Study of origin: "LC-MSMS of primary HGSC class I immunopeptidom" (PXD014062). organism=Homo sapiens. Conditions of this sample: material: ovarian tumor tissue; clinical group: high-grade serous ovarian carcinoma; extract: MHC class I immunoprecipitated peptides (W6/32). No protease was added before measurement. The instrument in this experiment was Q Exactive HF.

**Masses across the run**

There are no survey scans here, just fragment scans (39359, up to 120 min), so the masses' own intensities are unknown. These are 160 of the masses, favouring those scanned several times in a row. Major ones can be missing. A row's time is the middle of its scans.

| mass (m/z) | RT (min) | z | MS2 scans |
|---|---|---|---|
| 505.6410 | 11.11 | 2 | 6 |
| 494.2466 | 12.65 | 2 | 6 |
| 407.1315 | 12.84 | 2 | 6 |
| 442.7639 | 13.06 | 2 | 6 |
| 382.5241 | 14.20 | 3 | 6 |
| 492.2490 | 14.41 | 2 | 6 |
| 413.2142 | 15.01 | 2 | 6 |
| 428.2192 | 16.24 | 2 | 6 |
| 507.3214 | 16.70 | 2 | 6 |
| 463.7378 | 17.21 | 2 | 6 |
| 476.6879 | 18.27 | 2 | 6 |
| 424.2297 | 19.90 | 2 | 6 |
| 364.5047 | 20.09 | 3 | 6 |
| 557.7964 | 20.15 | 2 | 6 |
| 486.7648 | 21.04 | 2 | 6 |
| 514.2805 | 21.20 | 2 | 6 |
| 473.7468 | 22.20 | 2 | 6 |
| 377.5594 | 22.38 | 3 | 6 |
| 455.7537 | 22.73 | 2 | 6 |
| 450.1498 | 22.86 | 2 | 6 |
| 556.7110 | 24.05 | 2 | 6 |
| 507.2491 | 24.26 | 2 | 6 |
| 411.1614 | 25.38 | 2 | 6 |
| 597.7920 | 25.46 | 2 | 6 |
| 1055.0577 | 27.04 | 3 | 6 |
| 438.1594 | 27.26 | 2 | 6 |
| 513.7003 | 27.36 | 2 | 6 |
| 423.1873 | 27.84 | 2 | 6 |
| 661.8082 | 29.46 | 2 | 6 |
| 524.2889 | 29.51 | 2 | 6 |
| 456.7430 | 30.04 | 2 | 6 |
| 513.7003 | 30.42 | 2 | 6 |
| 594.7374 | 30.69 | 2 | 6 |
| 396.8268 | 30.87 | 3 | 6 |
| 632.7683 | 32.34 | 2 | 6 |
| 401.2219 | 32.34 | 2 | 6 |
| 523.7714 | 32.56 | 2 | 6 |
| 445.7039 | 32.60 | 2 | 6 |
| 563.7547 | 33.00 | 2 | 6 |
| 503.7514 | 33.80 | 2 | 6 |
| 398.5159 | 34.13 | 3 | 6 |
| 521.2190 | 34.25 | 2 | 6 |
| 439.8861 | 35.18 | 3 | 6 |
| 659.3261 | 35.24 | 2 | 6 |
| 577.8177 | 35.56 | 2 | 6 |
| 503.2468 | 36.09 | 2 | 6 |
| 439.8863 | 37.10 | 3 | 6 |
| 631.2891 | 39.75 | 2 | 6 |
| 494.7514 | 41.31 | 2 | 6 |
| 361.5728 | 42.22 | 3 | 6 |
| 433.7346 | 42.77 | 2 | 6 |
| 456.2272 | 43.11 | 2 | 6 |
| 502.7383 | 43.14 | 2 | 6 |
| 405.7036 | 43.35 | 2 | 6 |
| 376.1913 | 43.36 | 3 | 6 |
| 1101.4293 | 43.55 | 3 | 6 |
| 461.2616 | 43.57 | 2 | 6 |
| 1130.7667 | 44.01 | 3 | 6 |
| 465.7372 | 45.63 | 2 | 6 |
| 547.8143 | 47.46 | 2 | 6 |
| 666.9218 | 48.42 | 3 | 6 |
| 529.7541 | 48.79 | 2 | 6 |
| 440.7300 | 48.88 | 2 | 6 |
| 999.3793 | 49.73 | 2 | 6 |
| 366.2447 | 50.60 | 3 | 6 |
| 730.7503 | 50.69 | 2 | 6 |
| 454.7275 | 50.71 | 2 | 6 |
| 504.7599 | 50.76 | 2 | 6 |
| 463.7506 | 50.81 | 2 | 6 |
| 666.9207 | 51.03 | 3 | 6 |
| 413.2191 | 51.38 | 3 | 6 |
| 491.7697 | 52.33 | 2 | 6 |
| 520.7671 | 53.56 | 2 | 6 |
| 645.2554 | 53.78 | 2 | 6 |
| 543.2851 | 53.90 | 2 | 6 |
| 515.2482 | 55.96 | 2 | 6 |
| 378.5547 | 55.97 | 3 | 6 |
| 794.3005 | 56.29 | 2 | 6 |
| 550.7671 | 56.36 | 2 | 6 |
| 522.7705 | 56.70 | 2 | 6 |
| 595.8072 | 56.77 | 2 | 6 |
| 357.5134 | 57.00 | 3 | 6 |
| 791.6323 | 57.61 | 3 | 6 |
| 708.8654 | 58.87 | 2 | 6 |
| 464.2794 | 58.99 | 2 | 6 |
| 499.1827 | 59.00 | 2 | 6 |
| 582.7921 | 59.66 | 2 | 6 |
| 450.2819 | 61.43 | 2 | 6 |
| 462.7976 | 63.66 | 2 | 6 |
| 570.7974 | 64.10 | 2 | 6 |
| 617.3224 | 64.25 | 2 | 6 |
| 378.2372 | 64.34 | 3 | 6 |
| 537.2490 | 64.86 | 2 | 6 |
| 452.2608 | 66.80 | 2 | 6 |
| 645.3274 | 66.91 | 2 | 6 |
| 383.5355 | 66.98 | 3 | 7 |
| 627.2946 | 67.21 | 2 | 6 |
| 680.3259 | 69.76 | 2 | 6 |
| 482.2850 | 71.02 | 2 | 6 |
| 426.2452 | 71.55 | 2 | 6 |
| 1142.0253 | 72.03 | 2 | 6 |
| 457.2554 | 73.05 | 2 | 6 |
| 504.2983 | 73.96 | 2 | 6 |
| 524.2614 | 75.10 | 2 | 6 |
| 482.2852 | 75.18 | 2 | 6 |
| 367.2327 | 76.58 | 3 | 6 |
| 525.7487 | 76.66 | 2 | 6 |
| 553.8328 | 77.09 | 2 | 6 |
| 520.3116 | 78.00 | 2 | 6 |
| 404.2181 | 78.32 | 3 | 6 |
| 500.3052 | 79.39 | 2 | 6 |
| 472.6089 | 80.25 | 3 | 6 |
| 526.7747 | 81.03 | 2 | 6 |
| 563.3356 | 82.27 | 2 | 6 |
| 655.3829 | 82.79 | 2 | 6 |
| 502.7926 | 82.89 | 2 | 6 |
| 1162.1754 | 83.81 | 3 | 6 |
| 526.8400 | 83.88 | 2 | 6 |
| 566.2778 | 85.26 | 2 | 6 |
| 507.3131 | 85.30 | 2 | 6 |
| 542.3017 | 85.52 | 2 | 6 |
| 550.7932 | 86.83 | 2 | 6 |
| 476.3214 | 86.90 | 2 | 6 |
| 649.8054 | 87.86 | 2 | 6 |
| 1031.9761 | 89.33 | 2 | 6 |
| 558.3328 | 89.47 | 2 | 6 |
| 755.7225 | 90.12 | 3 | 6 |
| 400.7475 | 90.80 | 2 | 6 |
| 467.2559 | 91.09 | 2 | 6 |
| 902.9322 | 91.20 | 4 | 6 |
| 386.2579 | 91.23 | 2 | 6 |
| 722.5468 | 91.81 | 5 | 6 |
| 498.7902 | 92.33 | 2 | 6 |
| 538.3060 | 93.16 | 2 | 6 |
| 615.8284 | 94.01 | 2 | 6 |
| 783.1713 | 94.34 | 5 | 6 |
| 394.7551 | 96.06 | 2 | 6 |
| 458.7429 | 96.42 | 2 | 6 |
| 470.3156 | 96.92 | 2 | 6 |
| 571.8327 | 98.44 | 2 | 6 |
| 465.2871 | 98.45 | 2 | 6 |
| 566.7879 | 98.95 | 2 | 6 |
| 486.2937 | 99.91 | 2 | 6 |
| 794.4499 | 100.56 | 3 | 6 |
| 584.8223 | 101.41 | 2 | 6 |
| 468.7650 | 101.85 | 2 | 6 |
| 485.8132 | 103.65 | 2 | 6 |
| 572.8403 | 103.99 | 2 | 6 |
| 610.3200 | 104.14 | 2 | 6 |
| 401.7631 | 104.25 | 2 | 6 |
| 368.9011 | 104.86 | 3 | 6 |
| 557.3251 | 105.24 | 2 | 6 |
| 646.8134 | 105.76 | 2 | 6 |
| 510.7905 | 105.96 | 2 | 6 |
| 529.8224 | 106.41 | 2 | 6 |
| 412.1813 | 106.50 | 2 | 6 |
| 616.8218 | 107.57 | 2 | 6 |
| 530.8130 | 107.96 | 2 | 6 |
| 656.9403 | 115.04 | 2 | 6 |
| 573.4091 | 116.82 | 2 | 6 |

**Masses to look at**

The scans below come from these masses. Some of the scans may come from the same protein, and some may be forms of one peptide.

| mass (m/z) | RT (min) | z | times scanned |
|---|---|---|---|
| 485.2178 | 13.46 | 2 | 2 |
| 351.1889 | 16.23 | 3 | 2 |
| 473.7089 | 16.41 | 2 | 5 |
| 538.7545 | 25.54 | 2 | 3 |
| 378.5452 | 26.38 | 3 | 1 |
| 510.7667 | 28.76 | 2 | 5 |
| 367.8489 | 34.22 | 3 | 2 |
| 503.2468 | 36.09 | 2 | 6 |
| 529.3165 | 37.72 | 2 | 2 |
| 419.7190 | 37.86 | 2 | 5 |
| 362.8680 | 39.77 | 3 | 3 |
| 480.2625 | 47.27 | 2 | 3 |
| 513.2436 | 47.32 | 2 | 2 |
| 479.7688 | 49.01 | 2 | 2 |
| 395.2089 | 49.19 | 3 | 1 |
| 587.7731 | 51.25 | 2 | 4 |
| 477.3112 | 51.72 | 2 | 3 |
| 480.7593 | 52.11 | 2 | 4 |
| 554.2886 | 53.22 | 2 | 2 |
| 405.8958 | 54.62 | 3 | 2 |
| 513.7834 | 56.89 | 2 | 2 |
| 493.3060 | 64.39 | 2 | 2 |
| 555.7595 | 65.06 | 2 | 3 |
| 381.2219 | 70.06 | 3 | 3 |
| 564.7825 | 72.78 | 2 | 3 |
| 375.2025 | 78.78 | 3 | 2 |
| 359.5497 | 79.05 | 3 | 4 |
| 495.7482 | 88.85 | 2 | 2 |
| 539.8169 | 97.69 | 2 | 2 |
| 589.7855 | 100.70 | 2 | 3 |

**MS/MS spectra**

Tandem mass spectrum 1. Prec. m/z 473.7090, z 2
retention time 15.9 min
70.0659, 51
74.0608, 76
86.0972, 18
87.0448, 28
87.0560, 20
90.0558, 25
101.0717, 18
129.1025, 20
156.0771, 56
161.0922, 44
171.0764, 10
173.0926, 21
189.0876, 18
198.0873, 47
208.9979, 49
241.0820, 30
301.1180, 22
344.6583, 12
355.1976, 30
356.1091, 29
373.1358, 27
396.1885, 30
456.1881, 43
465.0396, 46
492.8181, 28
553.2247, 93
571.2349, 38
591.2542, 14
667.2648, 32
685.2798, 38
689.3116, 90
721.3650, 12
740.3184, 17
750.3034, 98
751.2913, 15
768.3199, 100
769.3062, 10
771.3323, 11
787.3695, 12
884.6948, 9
Proposed sequence: QEDPTNTAA
Estimated probability: 99%
Also possible: none found
Identified fragments: 90.06: y1, 161.09: y2, 689.31: y7, 373.14: b3, 571.23: b5, 685.28: b6, 241.08: b2-NH3, 356.11: b3-NH3, 553.22: b5-H2O, 667.26: b6-H2O, 768.32: b7-H2O, 769.31: b7-NH3, 101.07: a1, 173.09: int. TA, 70.07: Imm-P, 74.06: Imm-T, 87.06: Imm-N

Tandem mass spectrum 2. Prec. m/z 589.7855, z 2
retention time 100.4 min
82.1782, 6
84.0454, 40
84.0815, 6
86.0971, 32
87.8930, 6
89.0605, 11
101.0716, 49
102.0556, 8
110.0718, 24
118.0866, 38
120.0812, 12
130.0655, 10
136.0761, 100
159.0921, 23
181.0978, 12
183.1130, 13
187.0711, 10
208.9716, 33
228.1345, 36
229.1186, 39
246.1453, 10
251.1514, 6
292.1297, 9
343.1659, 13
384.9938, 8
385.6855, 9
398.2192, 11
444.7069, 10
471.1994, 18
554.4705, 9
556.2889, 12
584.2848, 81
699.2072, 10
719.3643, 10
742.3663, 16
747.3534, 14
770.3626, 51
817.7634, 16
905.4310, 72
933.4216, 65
Proposed sequence: GEFHLWYQV
Estimated probability: 99%
Also possible: none found
Identified fragments: 118.09: y1, 246.15: y2, 187.07: b2, 471.20: b4, 584.28: b5, 770.36: b6, 385.69: b6++, 933.42: b7, 228.13: y2-H2O, 229.12: y2-NH3, 556.29: a5, 742.37: a6, 905.43: a7, 251.15: int. HL, 292.13: int. YQ, 398.22: int. FHL, 84.05: Imm-E-H2O, 86.10: Imm-L/I, 101.07: Imm-Q, 102.06: Imm-E, 110.07: Imm-H, 120.08: Imm-F, 136.08: Imm-Y, 159.09: Imm-W

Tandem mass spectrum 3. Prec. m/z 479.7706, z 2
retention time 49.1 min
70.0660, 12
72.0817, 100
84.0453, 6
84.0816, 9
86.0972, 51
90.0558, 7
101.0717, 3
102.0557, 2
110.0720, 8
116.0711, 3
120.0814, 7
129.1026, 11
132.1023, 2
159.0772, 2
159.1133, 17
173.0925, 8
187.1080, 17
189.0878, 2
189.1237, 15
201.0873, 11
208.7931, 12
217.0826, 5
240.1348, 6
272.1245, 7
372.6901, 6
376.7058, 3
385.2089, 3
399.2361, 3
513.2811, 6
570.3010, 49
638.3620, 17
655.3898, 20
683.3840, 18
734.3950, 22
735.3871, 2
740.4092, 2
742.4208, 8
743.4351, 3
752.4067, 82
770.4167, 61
Proposed sequence: REINGISVA
Estimated probability: 90%
Also possible: KAGQQGLSVA (5%)
Identified fragments under the best match: 90.06: y1, 189.12: y2, 399.24: b3, 513.28: b4, 570.30: b5, 683.38: b6, 770.42: b7, 752.41: b7-H2O, 376.71: b7-H2O++, 655.39: a6, 742.42: a7, 159.11: int. SV-CO, 187.11: int. SV, 72.08: Imm-V, 84.05: Imm-E-H2O, 86.10: Imm-L/I, 102.06: Imm-E

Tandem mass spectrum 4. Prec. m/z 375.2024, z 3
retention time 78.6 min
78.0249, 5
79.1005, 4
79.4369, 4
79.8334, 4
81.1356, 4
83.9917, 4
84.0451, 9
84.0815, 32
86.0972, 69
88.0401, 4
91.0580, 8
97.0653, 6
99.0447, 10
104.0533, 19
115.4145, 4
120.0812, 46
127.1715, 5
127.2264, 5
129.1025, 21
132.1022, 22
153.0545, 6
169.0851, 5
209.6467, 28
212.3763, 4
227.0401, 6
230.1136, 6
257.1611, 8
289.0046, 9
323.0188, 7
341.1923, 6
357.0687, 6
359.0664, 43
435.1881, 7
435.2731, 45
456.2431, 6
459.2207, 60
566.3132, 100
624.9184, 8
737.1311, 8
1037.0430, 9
Proposed sequence: KQSDVMRFL
Estimated probability: 99%
Also possible: none found
Identified fragments: 132.10: y1, 435.27: y3, 566.31: y4, 257.16: b2, 459.22: b4, 230.11: b4++, 120.08: b2-H2O++, 84.05: Imm-Q-NH3, 84.08: Imm-K-NH3, 86.10: Imm-L/I, 88.04: Imm-D, 104.05: Imm-M

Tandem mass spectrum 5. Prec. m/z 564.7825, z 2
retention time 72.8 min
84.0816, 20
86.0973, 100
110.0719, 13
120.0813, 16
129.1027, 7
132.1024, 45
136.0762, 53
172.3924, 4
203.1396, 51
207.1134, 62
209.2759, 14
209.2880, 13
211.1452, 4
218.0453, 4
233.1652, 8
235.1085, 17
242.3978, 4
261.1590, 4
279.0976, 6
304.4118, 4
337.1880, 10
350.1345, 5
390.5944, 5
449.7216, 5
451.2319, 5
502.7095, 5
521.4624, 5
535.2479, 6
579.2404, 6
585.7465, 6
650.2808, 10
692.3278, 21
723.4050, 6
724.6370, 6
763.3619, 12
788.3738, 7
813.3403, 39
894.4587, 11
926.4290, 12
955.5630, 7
Proposed sequence: AYDGKDYIAL
Estimated probability: 80%
Also possible: AYDGKDYLAL (20%)
Identified fragments under the best match: 132.10: y1, 203.14: y2, 894.46: y8, 235.11: b2, 350.13: b3, 535.25: b5, 650.28: b6, 813.34: b7, 926.43: b8, 207.11: a2, 279.10: int. YD, 84.08: Imm-K-NH3, 86.10: Imm-L/I, 136.08: Imm-Y

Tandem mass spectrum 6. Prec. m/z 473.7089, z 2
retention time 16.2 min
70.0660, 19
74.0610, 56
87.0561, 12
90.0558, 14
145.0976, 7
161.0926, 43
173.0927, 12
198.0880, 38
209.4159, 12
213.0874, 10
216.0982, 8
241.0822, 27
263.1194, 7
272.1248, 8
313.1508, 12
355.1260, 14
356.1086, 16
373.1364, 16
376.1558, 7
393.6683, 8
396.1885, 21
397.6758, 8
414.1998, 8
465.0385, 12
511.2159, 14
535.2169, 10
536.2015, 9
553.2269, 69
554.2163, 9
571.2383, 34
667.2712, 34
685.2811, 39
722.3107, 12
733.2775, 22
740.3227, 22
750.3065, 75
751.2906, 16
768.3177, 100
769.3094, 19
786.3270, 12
Same precursor as scan 1 and at about the same time. Shared peaks include that scan's b3, b5, b6, y1 and y2.
Proposed sequence: QEDPTNTAA
Estimated probability: 99%
Also possible: none found
Identified fragments: 90.06: y1, 161.09: y2, 373.14: b3, 571.24: b5, 685.28: b6, 786.33: b7, 241.08: b2-NH3, 355.13: b3-H2O, 356.11: b3-NH3, 553.23: b5-H2O, 554.22: b5-NH3, 667.27: b6-H2O, 768.32: b7-H2O, 769.31: b7-NH3, 145.10: int. TA-CO, 173.09: int. TA, 198.09: int. TN-H2O, 213.09: int. DP, 216.10: int. TN, 313.15: int. PTN, 414.20: int. PTNT, 70.07: Imm-P, 74.06: Imm-T, 87.06: Imm-N

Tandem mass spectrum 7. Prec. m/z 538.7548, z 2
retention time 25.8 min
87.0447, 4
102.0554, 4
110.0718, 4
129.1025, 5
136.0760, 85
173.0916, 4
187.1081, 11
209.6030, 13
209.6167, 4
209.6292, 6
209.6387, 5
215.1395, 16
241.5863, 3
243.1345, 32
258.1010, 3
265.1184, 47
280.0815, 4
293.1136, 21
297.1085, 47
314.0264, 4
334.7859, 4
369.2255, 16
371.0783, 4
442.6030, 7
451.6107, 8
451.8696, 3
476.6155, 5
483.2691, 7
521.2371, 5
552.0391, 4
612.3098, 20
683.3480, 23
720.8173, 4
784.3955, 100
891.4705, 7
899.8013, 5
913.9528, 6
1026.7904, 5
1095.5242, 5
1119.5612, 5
Proposed sequence: YETAENPRP
Estimated probability: 99%
Also possible: none found
Identified fragments: 369.23: y3, 483.27: y4, 612.31: y5, 683.35: y6, 784.40: y7, 293.11: b2, 265.12: a2, 173.09: int. TA, 102.06: Imm-E, 136.08: Imm-Y

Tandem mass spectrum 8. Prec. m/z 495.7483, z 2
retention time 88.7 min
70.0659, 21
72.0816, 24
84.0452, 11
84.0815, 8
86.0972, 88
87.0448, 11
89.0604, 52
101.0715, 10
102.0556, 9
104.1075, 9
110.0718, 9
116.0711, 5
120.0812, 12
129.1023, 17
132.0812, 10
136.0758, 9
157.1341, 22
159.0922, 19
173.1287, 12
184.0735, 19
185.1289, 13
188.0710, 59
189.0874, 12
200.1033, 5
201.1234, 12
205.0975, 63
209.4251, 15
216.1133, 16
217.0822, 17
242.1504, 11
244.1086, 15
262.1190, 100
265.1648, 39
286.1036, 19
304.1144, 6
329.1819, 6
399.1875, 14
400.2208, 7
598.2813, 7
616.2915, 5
Proposed sequence: SESIQALGW
Estimated probability: 90%
Also possible: none found
Identified fragments: 205.10: y1, 262.12: y2, 217.08: b2, 304.11: b3, 616.29: b6, 244.11: y2-H2O, 286.10: b3-H2O, 399.19: b4-H2O, 598.28: b6-H2O, 189.09: a2, 157.13: int. AL-CO, 173.13: int. SI-CO, 185.13: int. AL, 200.10: int. QA, 201.12: int. SI, 242.15: int. IQ, 329.18: int. SIQ, 400.22: int. SIQA, 84.05: Imm-E-H2O, 86.10: Imm-L/I, 101.07: Imm-Q, 102.06: Imm-E, 159.09: Imm-W

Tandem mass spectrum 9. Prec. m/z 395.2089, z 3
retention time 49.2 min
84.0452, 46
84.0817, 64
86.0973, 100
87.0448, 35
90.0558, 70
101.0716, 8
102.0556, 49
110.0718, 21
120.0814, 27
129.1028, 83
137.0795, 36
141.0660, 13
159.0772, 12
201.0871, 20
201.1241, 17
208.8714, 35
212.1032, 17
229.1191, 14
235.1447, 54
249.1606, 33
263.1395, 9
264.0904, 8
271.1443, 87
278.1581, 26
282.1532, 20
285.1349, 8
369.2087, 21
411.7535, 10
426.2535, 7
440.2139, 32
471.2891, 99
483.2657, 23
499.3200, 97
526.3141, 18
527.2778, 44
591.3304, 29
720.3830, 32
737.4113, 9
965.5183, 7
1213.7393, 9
Proposed sequence: KIFHPNIDEA
Estimated probability: 90%
Also possible: none found
Identified fragments: 90.06: y1, 526.31: b4, 737.41: b6, 369.21: b6++, 965.52: b8, 483.27: b8++, 201.09: y2-H2O, 720.38: b6-NH3, 440.21: int. PNID, 84.05: Imm-E-H2O, 84.08: Imm-K-NH3, 86.10: Imm-L/I, 102.06: Imm-E, 110.07: Imm-H, 120.08: Imm-F

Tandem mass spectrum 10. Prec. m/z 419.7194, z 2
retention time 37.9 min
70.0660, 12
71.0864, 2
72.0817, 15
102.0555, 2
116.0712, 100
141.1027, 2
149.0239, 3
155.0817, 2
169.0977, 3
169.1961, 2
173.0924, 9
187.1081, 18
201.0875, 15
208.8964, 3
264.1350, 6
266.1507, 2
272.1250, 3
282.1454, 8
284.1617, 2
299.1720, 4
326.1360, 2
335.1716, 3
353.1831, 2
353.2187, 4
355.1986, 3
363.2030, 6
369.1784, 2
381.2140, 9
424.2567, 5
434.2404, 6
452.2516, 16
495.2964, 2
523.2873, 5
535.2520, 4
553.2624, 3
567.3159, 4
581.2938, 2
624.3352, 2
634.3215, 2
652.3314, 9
Proposed sequence: AEAPPSVAP
Estimated probability: 99%
Also possible: none found
Identified fragments: 116.07: y1, 187.11: y2, 567.32: y6, 201.09: b2, 272.13: b3, 369.18: b4, 553.26: b6, 652.33: b7, 169.10: y2-H2O, 355.20: y4-H2O, 452.25: y5-H2O, 535.25: b6-H2O, 634.32: b7-H2O, 173.09: a2, 624.34: a7, 264.14: int. PPS-H2O, 266.15: int. APP, 282.15: int. PPS, 284.16: int. PSV, 353.18: int. APPS, 381.21: int. PPSV, 70.07: Imm-P, 72.08: Imm-V, 102.06: Imm-E

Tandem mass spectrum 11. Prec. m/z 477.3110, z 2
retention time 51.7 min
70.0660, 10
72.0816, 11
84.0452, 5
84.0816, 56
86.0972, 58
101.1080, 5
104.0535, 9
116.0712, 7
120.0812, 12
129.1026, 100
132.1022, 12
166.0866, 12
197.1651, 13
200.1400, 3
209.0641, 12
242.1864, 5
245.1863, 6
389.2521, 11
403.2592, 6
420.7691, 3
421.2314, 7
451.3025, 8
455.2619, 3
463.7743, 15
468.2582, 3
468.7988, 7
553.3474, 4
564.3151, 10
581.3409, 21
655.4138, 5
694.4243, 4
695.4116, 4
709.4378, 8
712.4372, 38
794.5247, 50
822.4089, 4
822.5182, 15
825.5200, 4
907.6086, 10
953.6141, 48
Proposed sequence: KLTTHKII
Estimated probability: 70%
Also possible: KIGPKANLL (15%)
Identified fragments under the best match: 132.10: y1, 245.19: y2, 712.44: y6, 825.52: y7, 242.19: b2, 581.34: b5, 709.44: b6, 822.52: b7, 694.42: y6-H2O, 695.41: y6-NH3, 564.32: b5-NH3, 101.11: a1, 553.35: a5, 794.52: a7, 468.80: precursor-NH3++, 953.61: precursor, 468.26: int. TTHK, 84.08: Imm-K-NH3, 86.10: Imm-L/I

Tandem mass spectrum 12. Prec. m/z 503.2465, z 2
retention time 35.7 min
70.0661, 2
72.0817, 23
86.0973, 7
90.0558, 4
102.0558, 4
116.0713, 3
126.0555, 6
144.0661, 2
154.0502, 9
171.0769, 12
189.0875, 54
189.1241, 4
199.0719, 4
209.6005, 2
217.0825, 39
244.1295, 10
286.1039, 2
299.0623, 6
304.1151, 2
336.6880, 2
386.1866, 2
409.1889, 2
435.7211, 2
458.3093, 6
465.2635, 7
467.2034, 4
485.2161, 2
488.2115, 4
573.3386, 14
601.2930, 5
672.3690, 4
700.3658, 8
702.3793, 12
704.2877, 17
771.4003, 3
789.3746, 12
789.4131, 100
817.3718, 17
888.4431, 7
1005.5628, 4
Proposed sequence: SESEDRLVA
Estimated probability: 99%
Also possible: none found
Identified fragments: 90.06: y1, 189.12: y2, 458.31: y4, 573.34: y5, 702.38: y6, 789.41: y7, 217.08: b2, 304.12: b3, 704.29: b6, 817.37: b7, 409.19: b7++, 771.40: y7-H2O, 199.07: b2-H2O, 286.10: b3-H2O, 189.09: a2, 789.37: a7, 488.21: int. SEDR, 72.08: Imm-V, 86.10: Imm-L/I, 102.06: Imm-E

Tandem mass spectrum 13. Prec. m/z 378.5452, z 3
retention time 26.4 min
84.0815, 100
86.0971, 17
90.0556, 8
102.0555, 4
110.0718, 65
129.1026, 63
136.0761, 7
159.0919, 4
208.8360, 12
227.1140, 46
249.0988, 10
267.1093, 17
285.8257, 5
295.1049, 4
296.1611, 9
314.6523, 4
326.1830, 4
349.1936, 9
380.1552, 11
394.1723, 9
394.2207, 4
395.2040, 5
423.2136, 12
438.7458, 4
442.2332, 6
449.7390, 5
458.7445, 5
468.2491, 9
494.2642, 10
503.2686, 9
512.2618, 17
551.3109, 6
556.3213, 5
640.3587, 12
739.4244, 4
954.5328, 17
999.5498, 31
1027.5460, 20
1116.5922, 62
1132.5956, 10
Proposed sequence: KEHVKWVHA
Estimated probability: 99%
Also possible: none found
Identified fragments: 90.06: y1, 227.11: y2, 326.18: y3, 512.26: y4, 640.36: y5, 739.42: y6, 438.75: y7++, 503.27: y8++, 395.20: b3, 1027.55: b8-NH3, 423.21: int. WVH, 551.31: int. HVKW, 84.08: Imm-K-NH3, 102.06: Imm-E, 110.07: Imm-H, 159.09: Imm-W

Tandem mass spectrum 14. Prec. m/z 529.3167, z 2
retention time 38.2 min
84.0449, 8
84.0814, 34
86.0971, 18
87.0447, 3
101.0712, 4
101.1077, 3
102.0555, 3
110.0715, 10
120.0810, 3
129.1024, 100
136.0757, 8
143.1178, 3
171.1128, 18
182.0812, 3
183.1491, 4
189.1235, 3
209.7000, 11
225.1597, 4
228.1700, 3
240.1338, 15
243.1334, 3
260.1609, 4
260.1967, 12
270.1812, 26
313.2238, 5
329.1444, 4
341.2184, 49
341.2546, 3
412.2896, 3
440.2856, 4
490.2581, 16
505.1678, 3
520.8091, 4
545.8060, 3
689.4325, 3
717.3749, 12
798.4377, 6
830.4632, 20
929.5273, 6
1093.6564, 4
Proposed sequence: KVIEEAQKL
Estimated probability: 99%
Also possible: none found
Identified fragments: 260.20: y2, 717.37: y6, 830.46: y7, 929.53: y8, 228.17: b2, 341.25: b3, 798.44: b7, 101.11: a1, 520.81: precursor-NH3++, 84.04: Imm-E-H2O, 84.08: Imm-K-NH3, 86.10: Imm-L/I, 101.07: Imm-Q, 102.06: Imm-E

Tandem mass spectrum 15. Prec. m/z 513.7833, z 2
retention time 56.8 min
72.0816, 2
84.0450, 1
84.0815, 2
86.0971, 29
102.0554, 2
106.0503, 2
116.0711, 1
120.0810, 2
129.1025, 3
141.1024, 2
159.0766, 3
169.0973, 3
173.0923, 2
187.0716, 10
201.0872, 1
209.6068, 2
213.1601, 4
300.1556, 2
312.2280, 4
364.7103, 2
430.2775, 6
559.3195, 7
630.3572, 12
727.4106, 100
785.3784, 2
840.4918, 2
Proposed sequence: GEIPAELRAA
Estimated probability: 99%
Also possible: none found
Identified fragments: 430.28: y4, 559.32: y5, 630.36: y6, 727.41: y7, 840.49: y8, 187.07: b2, 300.16: b3, 159.08: a2, 141.10: int. PA-CO, 169.10: int. PA, 173.09: int. AE-CO, 201.09: int. AE, 84.05: Imm-E-H2O, 86.10: Imm-L/I, 102.06: Imm-E

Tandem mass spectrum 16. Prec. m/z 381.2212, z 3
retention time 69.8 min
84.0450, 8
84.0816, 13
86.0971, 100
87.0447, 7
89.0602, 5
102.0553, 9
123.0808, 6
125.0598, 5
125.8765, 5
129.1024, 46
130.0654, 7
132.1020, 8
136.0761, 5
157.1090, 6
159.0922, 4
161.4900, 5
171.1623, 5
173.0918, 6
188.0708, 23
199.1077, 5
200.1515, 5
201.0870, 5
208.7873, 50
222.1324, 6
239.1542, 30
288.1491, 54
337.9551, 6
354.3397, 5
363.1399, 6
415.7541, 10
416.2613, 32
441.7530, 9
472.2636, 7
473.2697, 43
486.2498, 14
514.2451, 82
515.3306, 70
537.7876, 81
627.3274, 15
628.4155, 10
Proposed sequence: RMPELVRQL
Estimated probability: 99%
Also possible: none found
Identified fragments: 132.10: y1, 416.26: y3, 515.33: y4, 628.42: y5, 288.15: b2, 514.25: b4, 627.33: b5, 441.75: b7++, 486.25: a4, 84.05: Imm-E-H2O, 86.10: Imm-L/I, 102.06: Imm-E

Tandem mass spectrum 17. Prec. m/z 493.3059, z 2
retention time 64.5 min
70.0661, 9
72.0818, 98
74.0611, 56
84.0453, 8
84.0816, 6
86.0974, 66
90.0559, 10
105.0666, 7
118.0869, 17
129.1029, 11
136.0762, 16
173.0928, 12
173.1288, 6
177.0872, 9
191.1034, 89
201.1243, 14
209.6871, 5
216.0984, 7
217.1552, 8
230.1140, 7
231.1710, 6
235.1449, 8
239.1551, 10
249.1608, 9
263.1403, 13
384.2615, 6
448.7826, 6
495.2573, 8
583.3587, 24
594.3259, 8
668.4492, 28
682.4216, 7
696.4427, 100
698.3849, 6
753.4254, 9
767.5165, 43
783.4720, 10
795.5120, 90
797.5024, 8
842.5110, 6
Proposed sequence: LERALLVTA
Estimated probability: 99%
Also possible: none found
Identified fragments: 90.06: y1, 191.10: y2, 583.36: b5, 696.44: b6, 795.51: b7, 448.78: b8++, 173.09: y2-H2O, 668.45: a6, 767.52: a7, 173.13: int. VT-CO, 201.12: int. VT, 72.08: Imm-V, 74.06: Imm-T, 84.05: Imm-E-H2O, 86.10: Imm-L/I

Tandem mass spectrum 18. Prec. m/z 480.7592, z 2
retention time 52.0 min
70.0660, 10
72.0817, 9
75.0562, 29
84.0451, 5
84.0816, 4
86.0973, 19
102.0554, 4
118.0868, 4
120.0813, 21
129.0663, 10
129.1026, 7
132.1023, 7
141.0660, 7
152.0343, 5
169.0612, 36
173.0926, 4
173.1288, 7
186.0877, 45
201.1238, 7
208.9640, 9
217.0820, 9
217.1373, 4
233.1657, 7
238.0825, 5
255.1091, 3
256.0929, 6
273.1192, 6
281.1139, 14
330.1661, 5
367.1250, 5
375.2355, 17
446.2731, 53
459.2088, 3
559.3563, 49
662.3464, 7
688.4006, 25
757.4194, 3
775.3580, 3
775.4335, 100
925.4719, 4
Proposed sequence: GQSELASRL
Estimated probability: 99%
Also possible: none found
Identified fragments: 132.10: y1, 375.24: y3, 446.27: y4, 559.36: y5, 688.40: y6, 775.43: y7, 186.09: b2, 273.12: b3, 757.42: y7-H2O, 169.06: b2-NH3, 255.11: b3-H2O, 256.09: b3-NH3, 217.08: int. SE, 330.17: int. SEL, 84.05: Imm-E-H2O, 86.10: Imm-L/I, 102.06: Imm-E

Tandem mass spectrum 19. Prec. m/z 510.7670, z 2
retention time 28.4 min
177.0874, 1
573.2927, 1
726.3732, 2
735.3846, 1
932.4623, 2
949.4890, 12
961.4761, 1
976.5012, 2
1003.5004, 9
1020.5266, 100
Proposed sequence: REMRGLTSA
Estimated probability: 90%
Also possible: none found
Identified fragments: 177.09: y2, 735.38: y7, 573.29: b4, 726.37: b6-NH3, 1020.53: precursor

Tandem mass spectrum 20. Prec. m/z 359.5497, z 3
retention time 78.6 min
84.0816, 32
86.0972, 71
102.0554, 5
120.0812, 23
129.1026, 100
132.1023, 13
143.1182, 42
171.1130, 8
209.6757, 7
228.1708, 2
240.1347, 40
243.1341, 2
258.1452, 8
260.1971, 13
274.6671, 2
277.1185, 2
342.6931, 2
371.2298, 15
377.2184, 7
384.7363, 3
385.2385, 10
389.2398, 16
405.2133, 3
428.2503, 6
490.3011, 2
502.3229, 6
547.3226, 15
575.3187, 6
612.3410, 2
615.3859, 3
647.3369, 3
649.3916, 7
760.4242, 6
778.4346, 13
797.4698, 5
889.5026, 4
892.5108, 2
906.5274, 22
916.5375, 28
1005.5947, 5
Proposed sequence: AVKEFLEKL
Estimated probability: 99%
Also possible: none found
Identified fragments: 132.10: y1, 260.20: y2, 389.24: y3, 502.32: y4, 649.39: y5, 778.43: y6, 906.53: y7, 1005.59: y8, 171.11: b2, 428.25: b4, 575.32: b5, 371.23: y3-H2O, 760.42: y6-H2O, 889.50: y7-NH3, 143.12: a2, 547.32: a5, 228.17: int. VK, 240.13: int. KE-H2O, 243.13: int. LE, 258.15: int. KE, 277.12: int. EF, 405.21: int. KEF, 84.08: Imm-K-NH3, 86.10: Imm-L/I, 102.06: Imm-E, 120.08: Imm-F

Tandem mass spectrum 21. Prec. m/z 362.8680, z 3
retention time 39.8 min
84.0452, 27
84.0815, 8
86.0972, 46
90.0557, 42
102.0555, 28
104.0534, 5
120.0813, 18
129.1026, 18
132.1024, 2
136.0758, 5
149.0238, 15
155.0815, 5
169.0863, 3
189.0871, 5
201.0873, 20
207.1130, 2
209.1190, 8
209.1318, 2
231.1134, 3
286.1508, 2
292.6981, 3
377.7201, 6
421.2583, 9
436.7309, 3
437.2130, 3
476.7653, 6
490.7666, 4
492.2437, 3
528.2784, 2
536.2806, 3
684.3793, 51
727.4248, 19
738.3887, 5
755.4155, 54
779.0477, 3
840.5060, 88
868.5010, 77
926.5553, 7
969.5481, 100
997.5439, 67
Proposed sequence: RELERALEA
Estimated probability: 99%
Also possible: none found
Identified fragments: 90.06: y1, 286.15: b2, 528.28: b4, 684.38: b5, 755.42: b6, 868.50: b7, 997.54: b8, 201.09: y2-H2O, 738.39: b6-NH3, 490.77: b8-NH3++, 727.42: a6, 840.51: a7, 969.55: a8, 84.05: Imm-E-H2O, 86.10: Imm-L/I, 102.06: Imm-E

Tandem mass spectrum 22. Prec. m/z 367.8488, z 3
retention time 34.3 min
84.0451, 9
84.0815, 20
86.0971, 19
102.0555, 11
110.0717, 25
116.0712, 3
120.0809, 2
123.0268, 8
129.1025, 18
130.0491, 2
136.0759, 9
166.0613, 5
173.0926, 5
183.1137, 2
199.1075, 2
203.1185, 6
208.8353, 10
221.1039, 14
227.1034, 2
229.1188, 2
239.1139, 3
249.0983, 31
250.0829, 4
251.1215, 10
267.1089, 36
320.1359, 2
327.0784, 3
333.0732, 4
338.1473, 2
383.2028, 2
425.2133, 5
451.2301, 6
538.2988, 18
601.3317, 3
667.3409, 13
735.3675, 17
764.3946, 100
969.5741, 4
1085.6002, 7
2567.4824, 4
Proposed sequence: AEHPELRSY
Estimated probability: 99%
Also possible: none found
Identified fragments: 425.21: y3, 538.30: y4, 667.34: y5, 764.39: y6, 451.23: y7++, 338.15: b3, 320.14: b3-H2O, 173.09: a2, 199.11: int. PE-CO, 227.10: int. PE, 239.11: int. EH-CO, 249.10: int. EH-H2O, 267.11: int. EH, 84.05: Imm-E-H2O, 86.10: Imm-L/I, 102.06: Imm-E, 110.07: Imm-H, 136.08: Imm-Y

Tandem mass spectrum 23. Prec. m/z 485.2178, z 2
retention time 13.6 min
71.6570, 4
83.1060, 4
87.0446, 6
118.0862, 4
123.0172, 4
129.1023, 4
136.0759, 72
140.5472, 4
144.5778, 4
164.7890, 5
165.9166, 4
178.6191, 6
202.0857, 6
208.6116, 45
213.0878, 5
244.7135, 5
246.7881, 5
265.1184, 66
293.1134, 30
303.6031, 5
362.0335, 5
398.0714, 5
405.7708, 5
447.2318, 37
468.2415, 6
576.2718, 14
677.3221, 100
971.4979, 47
Proposed sequence: YETEGSRGA
Estimated probability: 90%
Also possible: none found
Identified fragments: 447.23: y5, 576.27: y6, 677.32: y7, 293.11: b2, 265.12: a2, 136.08: Imm-Y

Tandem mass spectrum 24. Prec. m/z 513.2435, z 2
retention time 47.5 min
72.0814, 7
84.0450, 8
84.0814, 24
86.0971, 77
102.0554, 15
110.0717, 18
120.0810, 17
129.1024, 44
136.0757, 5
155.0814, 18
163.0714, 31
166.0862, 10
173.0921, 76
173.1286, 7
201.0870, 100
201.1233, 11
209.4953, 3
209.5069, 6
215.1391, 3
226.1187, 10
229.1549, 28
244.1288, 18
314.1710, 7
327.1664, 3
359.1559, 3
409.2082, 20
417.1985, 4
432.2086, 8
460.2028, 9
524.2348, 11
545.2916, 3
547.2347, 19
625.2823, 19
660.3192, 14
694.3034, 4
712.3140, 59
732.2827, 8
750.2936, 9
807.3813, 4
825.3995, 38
Proposed sequence: AELSTDKDF
Estimated probability: 99%
Also possible: none found
Identified fragments: 166.09: y1, 409.21: y3, 524.23: y4, 625.28: y5, 712.31: y6, 825.40: y7, 201.09: b2, 314.17: b3, 694.30: y6-H2O, 807.38: y7-H2O, 173.09: a2, 173.13: int. LS-CO, 201.12: int. LS, 244.13: int. DK, 359.16: int. DKD, 417.20: int. LSTD, 432.21: int. STDK, 460.20: int. TDKD, 84.05: Imm-E-H2O, 84.08: Imm-K-NH3, 86.10: Imm-L/I, 102.06: Imm-E, 120.08: Imm-F

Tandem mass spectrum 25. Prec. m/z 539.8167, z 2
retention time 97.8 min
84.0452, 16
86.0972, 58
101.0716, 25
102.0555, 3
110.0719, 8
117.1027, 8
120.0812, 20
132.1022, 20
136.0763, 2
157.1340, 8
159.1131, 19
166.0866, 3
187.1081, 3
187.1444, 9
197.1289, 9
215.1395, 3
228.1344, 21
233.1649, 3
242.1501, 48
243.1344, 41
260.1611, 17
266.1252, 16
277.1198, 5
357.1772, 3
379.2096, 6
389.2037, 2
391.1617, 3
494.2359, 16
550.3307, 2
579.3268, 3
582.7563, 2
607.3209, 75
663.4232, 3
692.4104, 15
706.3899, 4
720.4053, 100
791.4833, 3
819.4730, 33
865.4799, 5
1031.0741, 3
Proposed sequence: HQIDLIVQL
Estimated probability: 99%
Also possible: none found
Identified fragments: 132.10: y1, 260.16: y2, 266.13: b2, 379.21: b3, 494.24: b4, 607.32: b5, 720.41: b6, 819.47: b7, 242.15: y2-H2O, 243.13: y2-NH3, 579.33: a5, 692.41: a6, 791.48: a7, 228.13: int. VQ, 357.18: int. QID, 84.05: Imm-Q-NH3, 86.10: Imm-L/I, 101.07: Imm-Q, 110.07: Imm-H

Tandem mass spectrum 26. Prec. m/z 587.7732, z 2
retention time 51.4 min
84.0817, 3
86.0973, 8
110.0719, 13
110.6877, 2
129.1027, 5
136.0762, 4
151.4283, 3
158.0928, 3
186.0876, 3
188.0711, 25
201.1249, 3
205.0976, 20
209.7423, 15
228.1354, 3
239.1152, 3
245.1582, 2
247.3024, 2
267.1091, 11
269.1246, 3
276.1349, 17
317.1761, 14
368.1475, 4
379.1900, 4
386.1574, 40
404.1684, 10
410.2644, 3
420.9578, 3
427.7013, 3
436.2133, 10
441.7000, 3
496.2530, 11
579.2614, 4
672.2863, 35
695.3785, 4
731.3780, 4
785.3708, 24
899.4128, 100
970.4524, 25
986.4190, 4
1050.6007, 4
Proposed sequence: HEHPGNLNAW
Estimated probability: 99%
Also possible: none found
Identified fragments: 205.10: y1, 276.13: y2, 267.11: b2, 404.17: b3, 672.29: b6, 785.37: b7, 899.41: b8, 970.45: b9, 386.16: b3-H2O, 441.70: b8-NH3++, 239.12: a2, 579.26: precursor-NH3++, 158.09: int. NA-CO, 186.09: int. NA, 228.14: int. NL, 269.12: int. PGN, 496.25: int. PGNLN, 86.10: Imm-L/I, 110.07: Imm-H

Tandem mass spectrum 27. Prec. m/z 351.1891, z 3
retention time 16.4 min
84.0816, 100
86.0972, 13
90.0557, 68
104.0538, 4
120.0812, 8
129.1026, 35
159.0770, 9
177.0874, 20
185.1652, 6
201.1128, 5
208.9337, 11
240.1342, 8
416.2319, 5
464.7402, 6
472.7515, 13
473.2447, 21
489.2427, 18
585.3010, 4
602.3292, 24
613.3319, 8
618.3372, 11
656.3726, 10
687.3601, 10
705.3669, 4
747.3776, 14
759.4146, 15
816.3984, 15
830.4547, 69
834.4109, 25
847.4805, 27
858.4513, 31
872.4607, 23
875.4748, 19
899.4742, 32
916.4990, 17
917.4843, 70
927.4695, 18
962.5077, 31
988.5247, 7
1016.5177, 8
Proposed sequence: KEKDRFASA
Estimated probability: 90%
Also possible: none found
Identified fragments: 90.06: y1, 177.09: y2, 875.47: b7, 962.51: b8, 159.08: y2-H2O, 240.13: b2-H2O, 858.45: b7-NH3, 472.75: b8-H2O++, 473.24: b8-NH3++, 847.48: a7, 84.08: Imm-K-NH3, 120.08: Imm-F

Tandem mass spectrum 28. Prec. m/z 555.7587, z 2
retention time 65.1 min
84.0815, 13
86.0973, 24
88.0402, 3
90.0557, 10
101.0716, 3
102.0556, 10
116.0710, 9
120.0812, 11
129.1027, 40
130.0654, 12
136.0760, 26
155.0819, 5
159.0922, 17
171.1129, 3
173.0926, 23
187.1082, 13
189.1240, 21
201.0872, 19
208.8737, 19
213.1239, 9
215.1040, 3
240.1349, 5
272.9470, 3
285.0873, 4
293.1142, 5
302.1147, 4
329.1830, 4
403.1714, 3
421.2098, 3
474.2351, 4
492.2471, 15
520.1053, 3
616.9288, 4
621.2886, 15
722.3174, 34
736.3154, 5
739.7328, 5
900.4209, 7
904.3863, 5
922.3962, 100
Proposed sequence: AEKYEWDVA
Estimated probability: 99%
Also possible: none found
Identified fragments: 90.06: y1, 189.12: y2, 201.09: b2, 329.18: b3, 492.25: b4, 621.29: b5, 922.40: b7, 171.11: y2-H2O, 474.24: b4-H2O, 904.39: b7-H2O, 173.09: a2, 187.11: int. DV-CO, 215.10: int. DV, 293.11: int. YE, 302.11: int. WD, 421.21: int. EKY, 84.08: Imm-K-NH3, 88.04: Imm-D, 102.06: Imm-E, 136.08: Imm-Y, 159.09: Imm-W

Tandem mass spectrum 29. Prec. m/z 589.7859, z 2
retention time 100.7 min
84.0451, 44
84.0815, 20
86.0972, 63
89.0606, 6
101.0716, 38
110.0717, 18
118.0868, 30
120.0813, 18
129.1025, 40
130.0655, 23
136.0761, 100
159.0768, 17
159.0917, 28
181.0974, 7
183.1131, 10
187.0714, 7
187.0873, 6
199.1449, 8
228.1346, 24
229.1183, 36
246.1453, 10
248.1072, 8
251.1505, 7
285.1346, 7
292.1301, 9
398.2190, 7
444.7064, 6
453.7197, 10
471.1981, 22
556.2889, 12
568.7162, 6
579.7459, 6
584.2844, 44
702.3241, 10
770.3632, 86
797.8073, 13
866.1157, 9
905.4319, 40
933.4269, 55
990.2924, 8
Same precursor as scan 2 and at about the same time. Shared peaks include scan 2's b2, b4, b5, b6, b7, y1 and y2.
Proposed sequence: GEFHLWYQV
Estimated probability: 99%
Also possible: none found
Identified fragments: 118.09: y1, 246.15: y2, 187.07: b2, 471.20: b4, 584.28: b5, 770.36: b6, 933.43: b7, 228.13: y2-H2O, 229.12: y2-NH3, 159.08: a2, 556.29: a5, 905.43: a7, 251.15: int. HL, 285.13: int. FH, 292.13: int. YQ, 398.22: int. FHL, 84.05: Imm-E-H2O, 86.10: Imm-L/I, 101.07: Imm-Q, 110.07: Imm-H, 120.08: Imm-F, 136.08: Imm-Y, 159.09: Imm-W

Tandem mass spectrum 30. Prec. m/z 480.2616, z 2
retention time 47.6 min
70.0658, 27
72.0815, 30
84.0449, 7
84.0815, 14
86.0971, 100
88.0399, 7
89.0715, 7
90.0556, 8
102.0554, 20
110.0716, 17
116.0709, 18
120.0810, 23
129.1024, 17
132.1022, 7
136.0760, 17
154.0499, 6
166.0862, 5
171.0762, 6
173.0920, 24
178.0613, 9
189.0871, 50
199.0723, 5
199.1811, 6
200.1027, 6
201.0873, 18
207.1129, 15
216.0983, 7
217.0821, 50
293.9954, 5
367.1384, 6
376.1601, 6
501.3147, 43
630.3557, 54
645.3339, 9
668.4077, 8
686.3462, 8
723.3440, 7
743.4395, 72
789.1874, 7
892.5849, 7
Proposed sequence: SEIEARIAA
Estimated probability: 99%
Also possible: none found
Identified fragments: 90.06: y1, 501.31: y5, 630.36: y6, 743.44: y7, 217.08: b2, 686.35: b6, 199.07: b2-H2O, 189.09: a2, 173.09: int. EA-CO, 201.09: int. EA, 84.04: Imm-E-H2O, 86.10: Imm-L/I, 102.06: Imm-E

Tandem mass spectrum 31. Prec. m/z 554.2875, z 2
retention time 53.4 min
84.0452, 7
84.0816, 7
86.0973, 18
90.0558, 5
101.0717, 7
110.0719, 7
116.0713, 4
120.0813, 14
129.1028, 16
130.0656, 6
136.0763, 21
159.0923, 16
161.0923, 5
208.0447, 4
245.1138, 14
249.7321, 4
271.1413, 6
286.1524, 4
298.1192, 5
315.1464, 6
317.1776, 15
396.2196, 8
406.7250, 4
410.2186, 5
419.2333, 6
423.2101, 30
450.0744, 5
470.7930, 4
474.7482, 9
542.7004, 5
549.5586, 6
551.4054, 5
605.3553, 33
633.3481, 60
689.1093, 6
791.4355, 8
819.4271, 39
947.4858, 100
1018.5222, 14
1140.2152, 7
Proposed sequence: REHPLWQAA
Estimated probability: 99%
Also possible: none found
Identified fragments: 90.06: y1, 161.09: y2, 286.15: b2, 423.21: b3, 633.35: b5, 317.18: b5++, 819.43: b6, 410.22: b6++, 947.49: b7, 1018.52: b8, 271.14: y3-H2O, 605.36: a5, 791.44: a6, 315.15: int. WQ, 84.05: Imm-E-H2O, 86.10: Imm-L/I, 101.07: Imm-Q, 110.07: Imm-H, 159.09: Imm-W

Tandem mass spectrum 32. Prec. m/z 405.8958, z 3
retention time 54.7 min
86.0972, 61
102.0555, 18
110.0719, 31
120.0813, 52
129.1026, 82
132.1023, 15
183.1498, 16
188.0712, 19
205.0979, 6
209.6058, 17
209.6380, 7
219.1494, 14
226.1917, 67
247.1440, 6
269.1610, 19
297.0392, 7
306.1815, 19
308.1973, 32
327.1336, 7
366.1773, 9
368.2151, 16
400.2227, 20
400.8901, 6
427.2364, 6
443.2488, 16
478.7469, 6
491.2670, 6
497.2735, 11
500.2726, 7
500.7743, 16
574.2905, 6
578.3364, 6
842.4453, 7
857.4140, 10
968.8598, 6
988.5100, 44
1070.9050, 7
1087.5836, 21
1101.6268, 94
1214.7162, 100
Proposed sequence: KVFSEKLDHL
Estimated probability: 99%
Also possible: none found
Identified fragments: 132.10: y1, 269.16: y2, 497.27: y4, 988.51: y8, 1087.58: y9, 366.18: y3-H2O, 574.29: b5-NH3, 400.22: precursor-NH3+++, 86.10: Imm-L/I, 102.06: Imm-E, 110.07: Imm-H, 120.08: Imm-F

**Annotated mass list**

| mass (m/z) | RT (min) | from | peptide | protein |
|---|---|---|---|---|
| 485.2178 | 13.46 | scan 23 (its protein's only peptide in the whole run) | YETEGSRGA | NFATC1 (or a close relative) (rests on one peptide) |
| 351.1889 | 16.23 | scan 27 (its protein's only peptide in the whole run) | KEKDRFASA | PALS1 (rests on one peptide) |
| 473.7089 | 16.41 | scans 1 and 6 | QEDPTNTAA | EMC2 |
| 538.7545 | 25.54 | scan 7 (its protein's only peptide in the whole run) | YETAENPRP | RTN1 (rests on one peptide) |
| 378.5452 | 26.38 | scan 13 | KEHVKWVHA | RECQL |
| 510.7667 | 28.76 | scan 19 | REMRGLTSA | RPL15 |
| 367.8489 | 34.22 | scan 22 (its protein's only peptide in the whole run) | AEHPELRSY | SCRN1 (rests on one peptide) |
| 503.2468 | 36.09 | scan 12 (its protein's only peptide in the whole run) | SESEDRLVA | CCPG1 (rests on one peptide) |
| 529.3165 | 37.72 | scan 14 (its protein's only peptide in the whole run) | KVIEEAQKL | CTTNBP2 (rests on one peptide) |
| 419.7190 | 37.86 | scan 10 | AEAPPSVAP | CCDC88C |
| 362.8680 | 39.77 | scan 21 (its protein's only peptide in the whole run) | RELERALEA | WTIP (rests on one peptide) |
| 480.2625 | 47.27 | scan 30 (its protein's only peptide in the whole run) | SEIEARIAA | MAP3K7 (rests on one peptide) |
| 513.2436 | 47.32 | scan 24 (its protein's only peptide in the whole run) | AELSTDKDF | CIMAP3 (rests on one peptide) |
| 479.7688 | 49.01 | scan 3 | REINGISVA | CASK |
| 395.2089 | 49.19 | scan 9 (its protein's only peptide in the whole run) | KIFHPNIDEA | UBE2H (rests on one peptide) |
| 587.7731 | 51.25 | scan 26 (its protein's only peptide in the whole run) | HEHPGNLNAW | TTC22 (rests on one peptide) |
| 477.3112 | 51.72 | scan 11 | KLTTHKII (uncertain) | - |
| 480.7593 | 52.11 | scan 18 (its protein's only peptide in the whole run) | GQSELASRL | SPG21 (rests on one peptide) |
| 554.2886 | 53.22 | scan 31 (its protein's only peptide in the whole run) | REHPLWQAA | TOR4A (rests on one peptide) |
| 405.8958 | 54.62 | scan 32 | KVFSEKLDHL | RNF123 |
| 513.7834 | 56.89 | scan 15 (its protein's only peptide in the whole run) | GEIPAELRAA | GFM1 (rests on one peptide) |
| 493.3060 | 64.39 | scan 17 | LERALLVTA | CAP1 |
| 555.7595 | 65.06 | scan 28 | AEKYEWDVA | EEF2 |
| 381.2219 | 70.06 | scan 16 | RMPELVRQL | TTC7A |
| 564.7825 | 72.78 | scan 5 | AYDGKDYIAL (I or L uncertain) | HLA-B (or a close relative) |
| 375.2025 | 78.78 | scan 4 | KQSDVMRFL | RPL15 |
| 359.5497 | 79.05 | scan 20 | AVKEFLEKL | LYPLA2 |
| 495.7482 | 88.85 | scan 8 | SESIQALGW | CAP1 |
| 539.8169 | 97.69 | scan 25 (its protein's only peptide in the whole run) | HQIDLIVQL | CDK10 (rests on one peptide) |
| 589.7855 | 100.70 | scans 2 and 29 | GEFHLWYQV | TTC7A |

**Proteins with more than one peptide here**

- Scans 2, 16 and 29: 2 peptides of Tetratricopeptide repeat protein 7A (TTC7A, Q9ULT0). These scans cover residues 28-36 and 412-420 of its 858 residues.
- Scans 4 and 19: 2 peptides of Large ribosomal subunit protein eL15 (RPL15, P61313). These scans cover residues 14-22 and 159-167 of its 204 residues.
- Scans 8 and 17: 2 peptides of Adenylyl cyclase-associated protein 1 (CAP1, Q01518). These scans cover residues 82-90 and 135-143 of its 475 residues.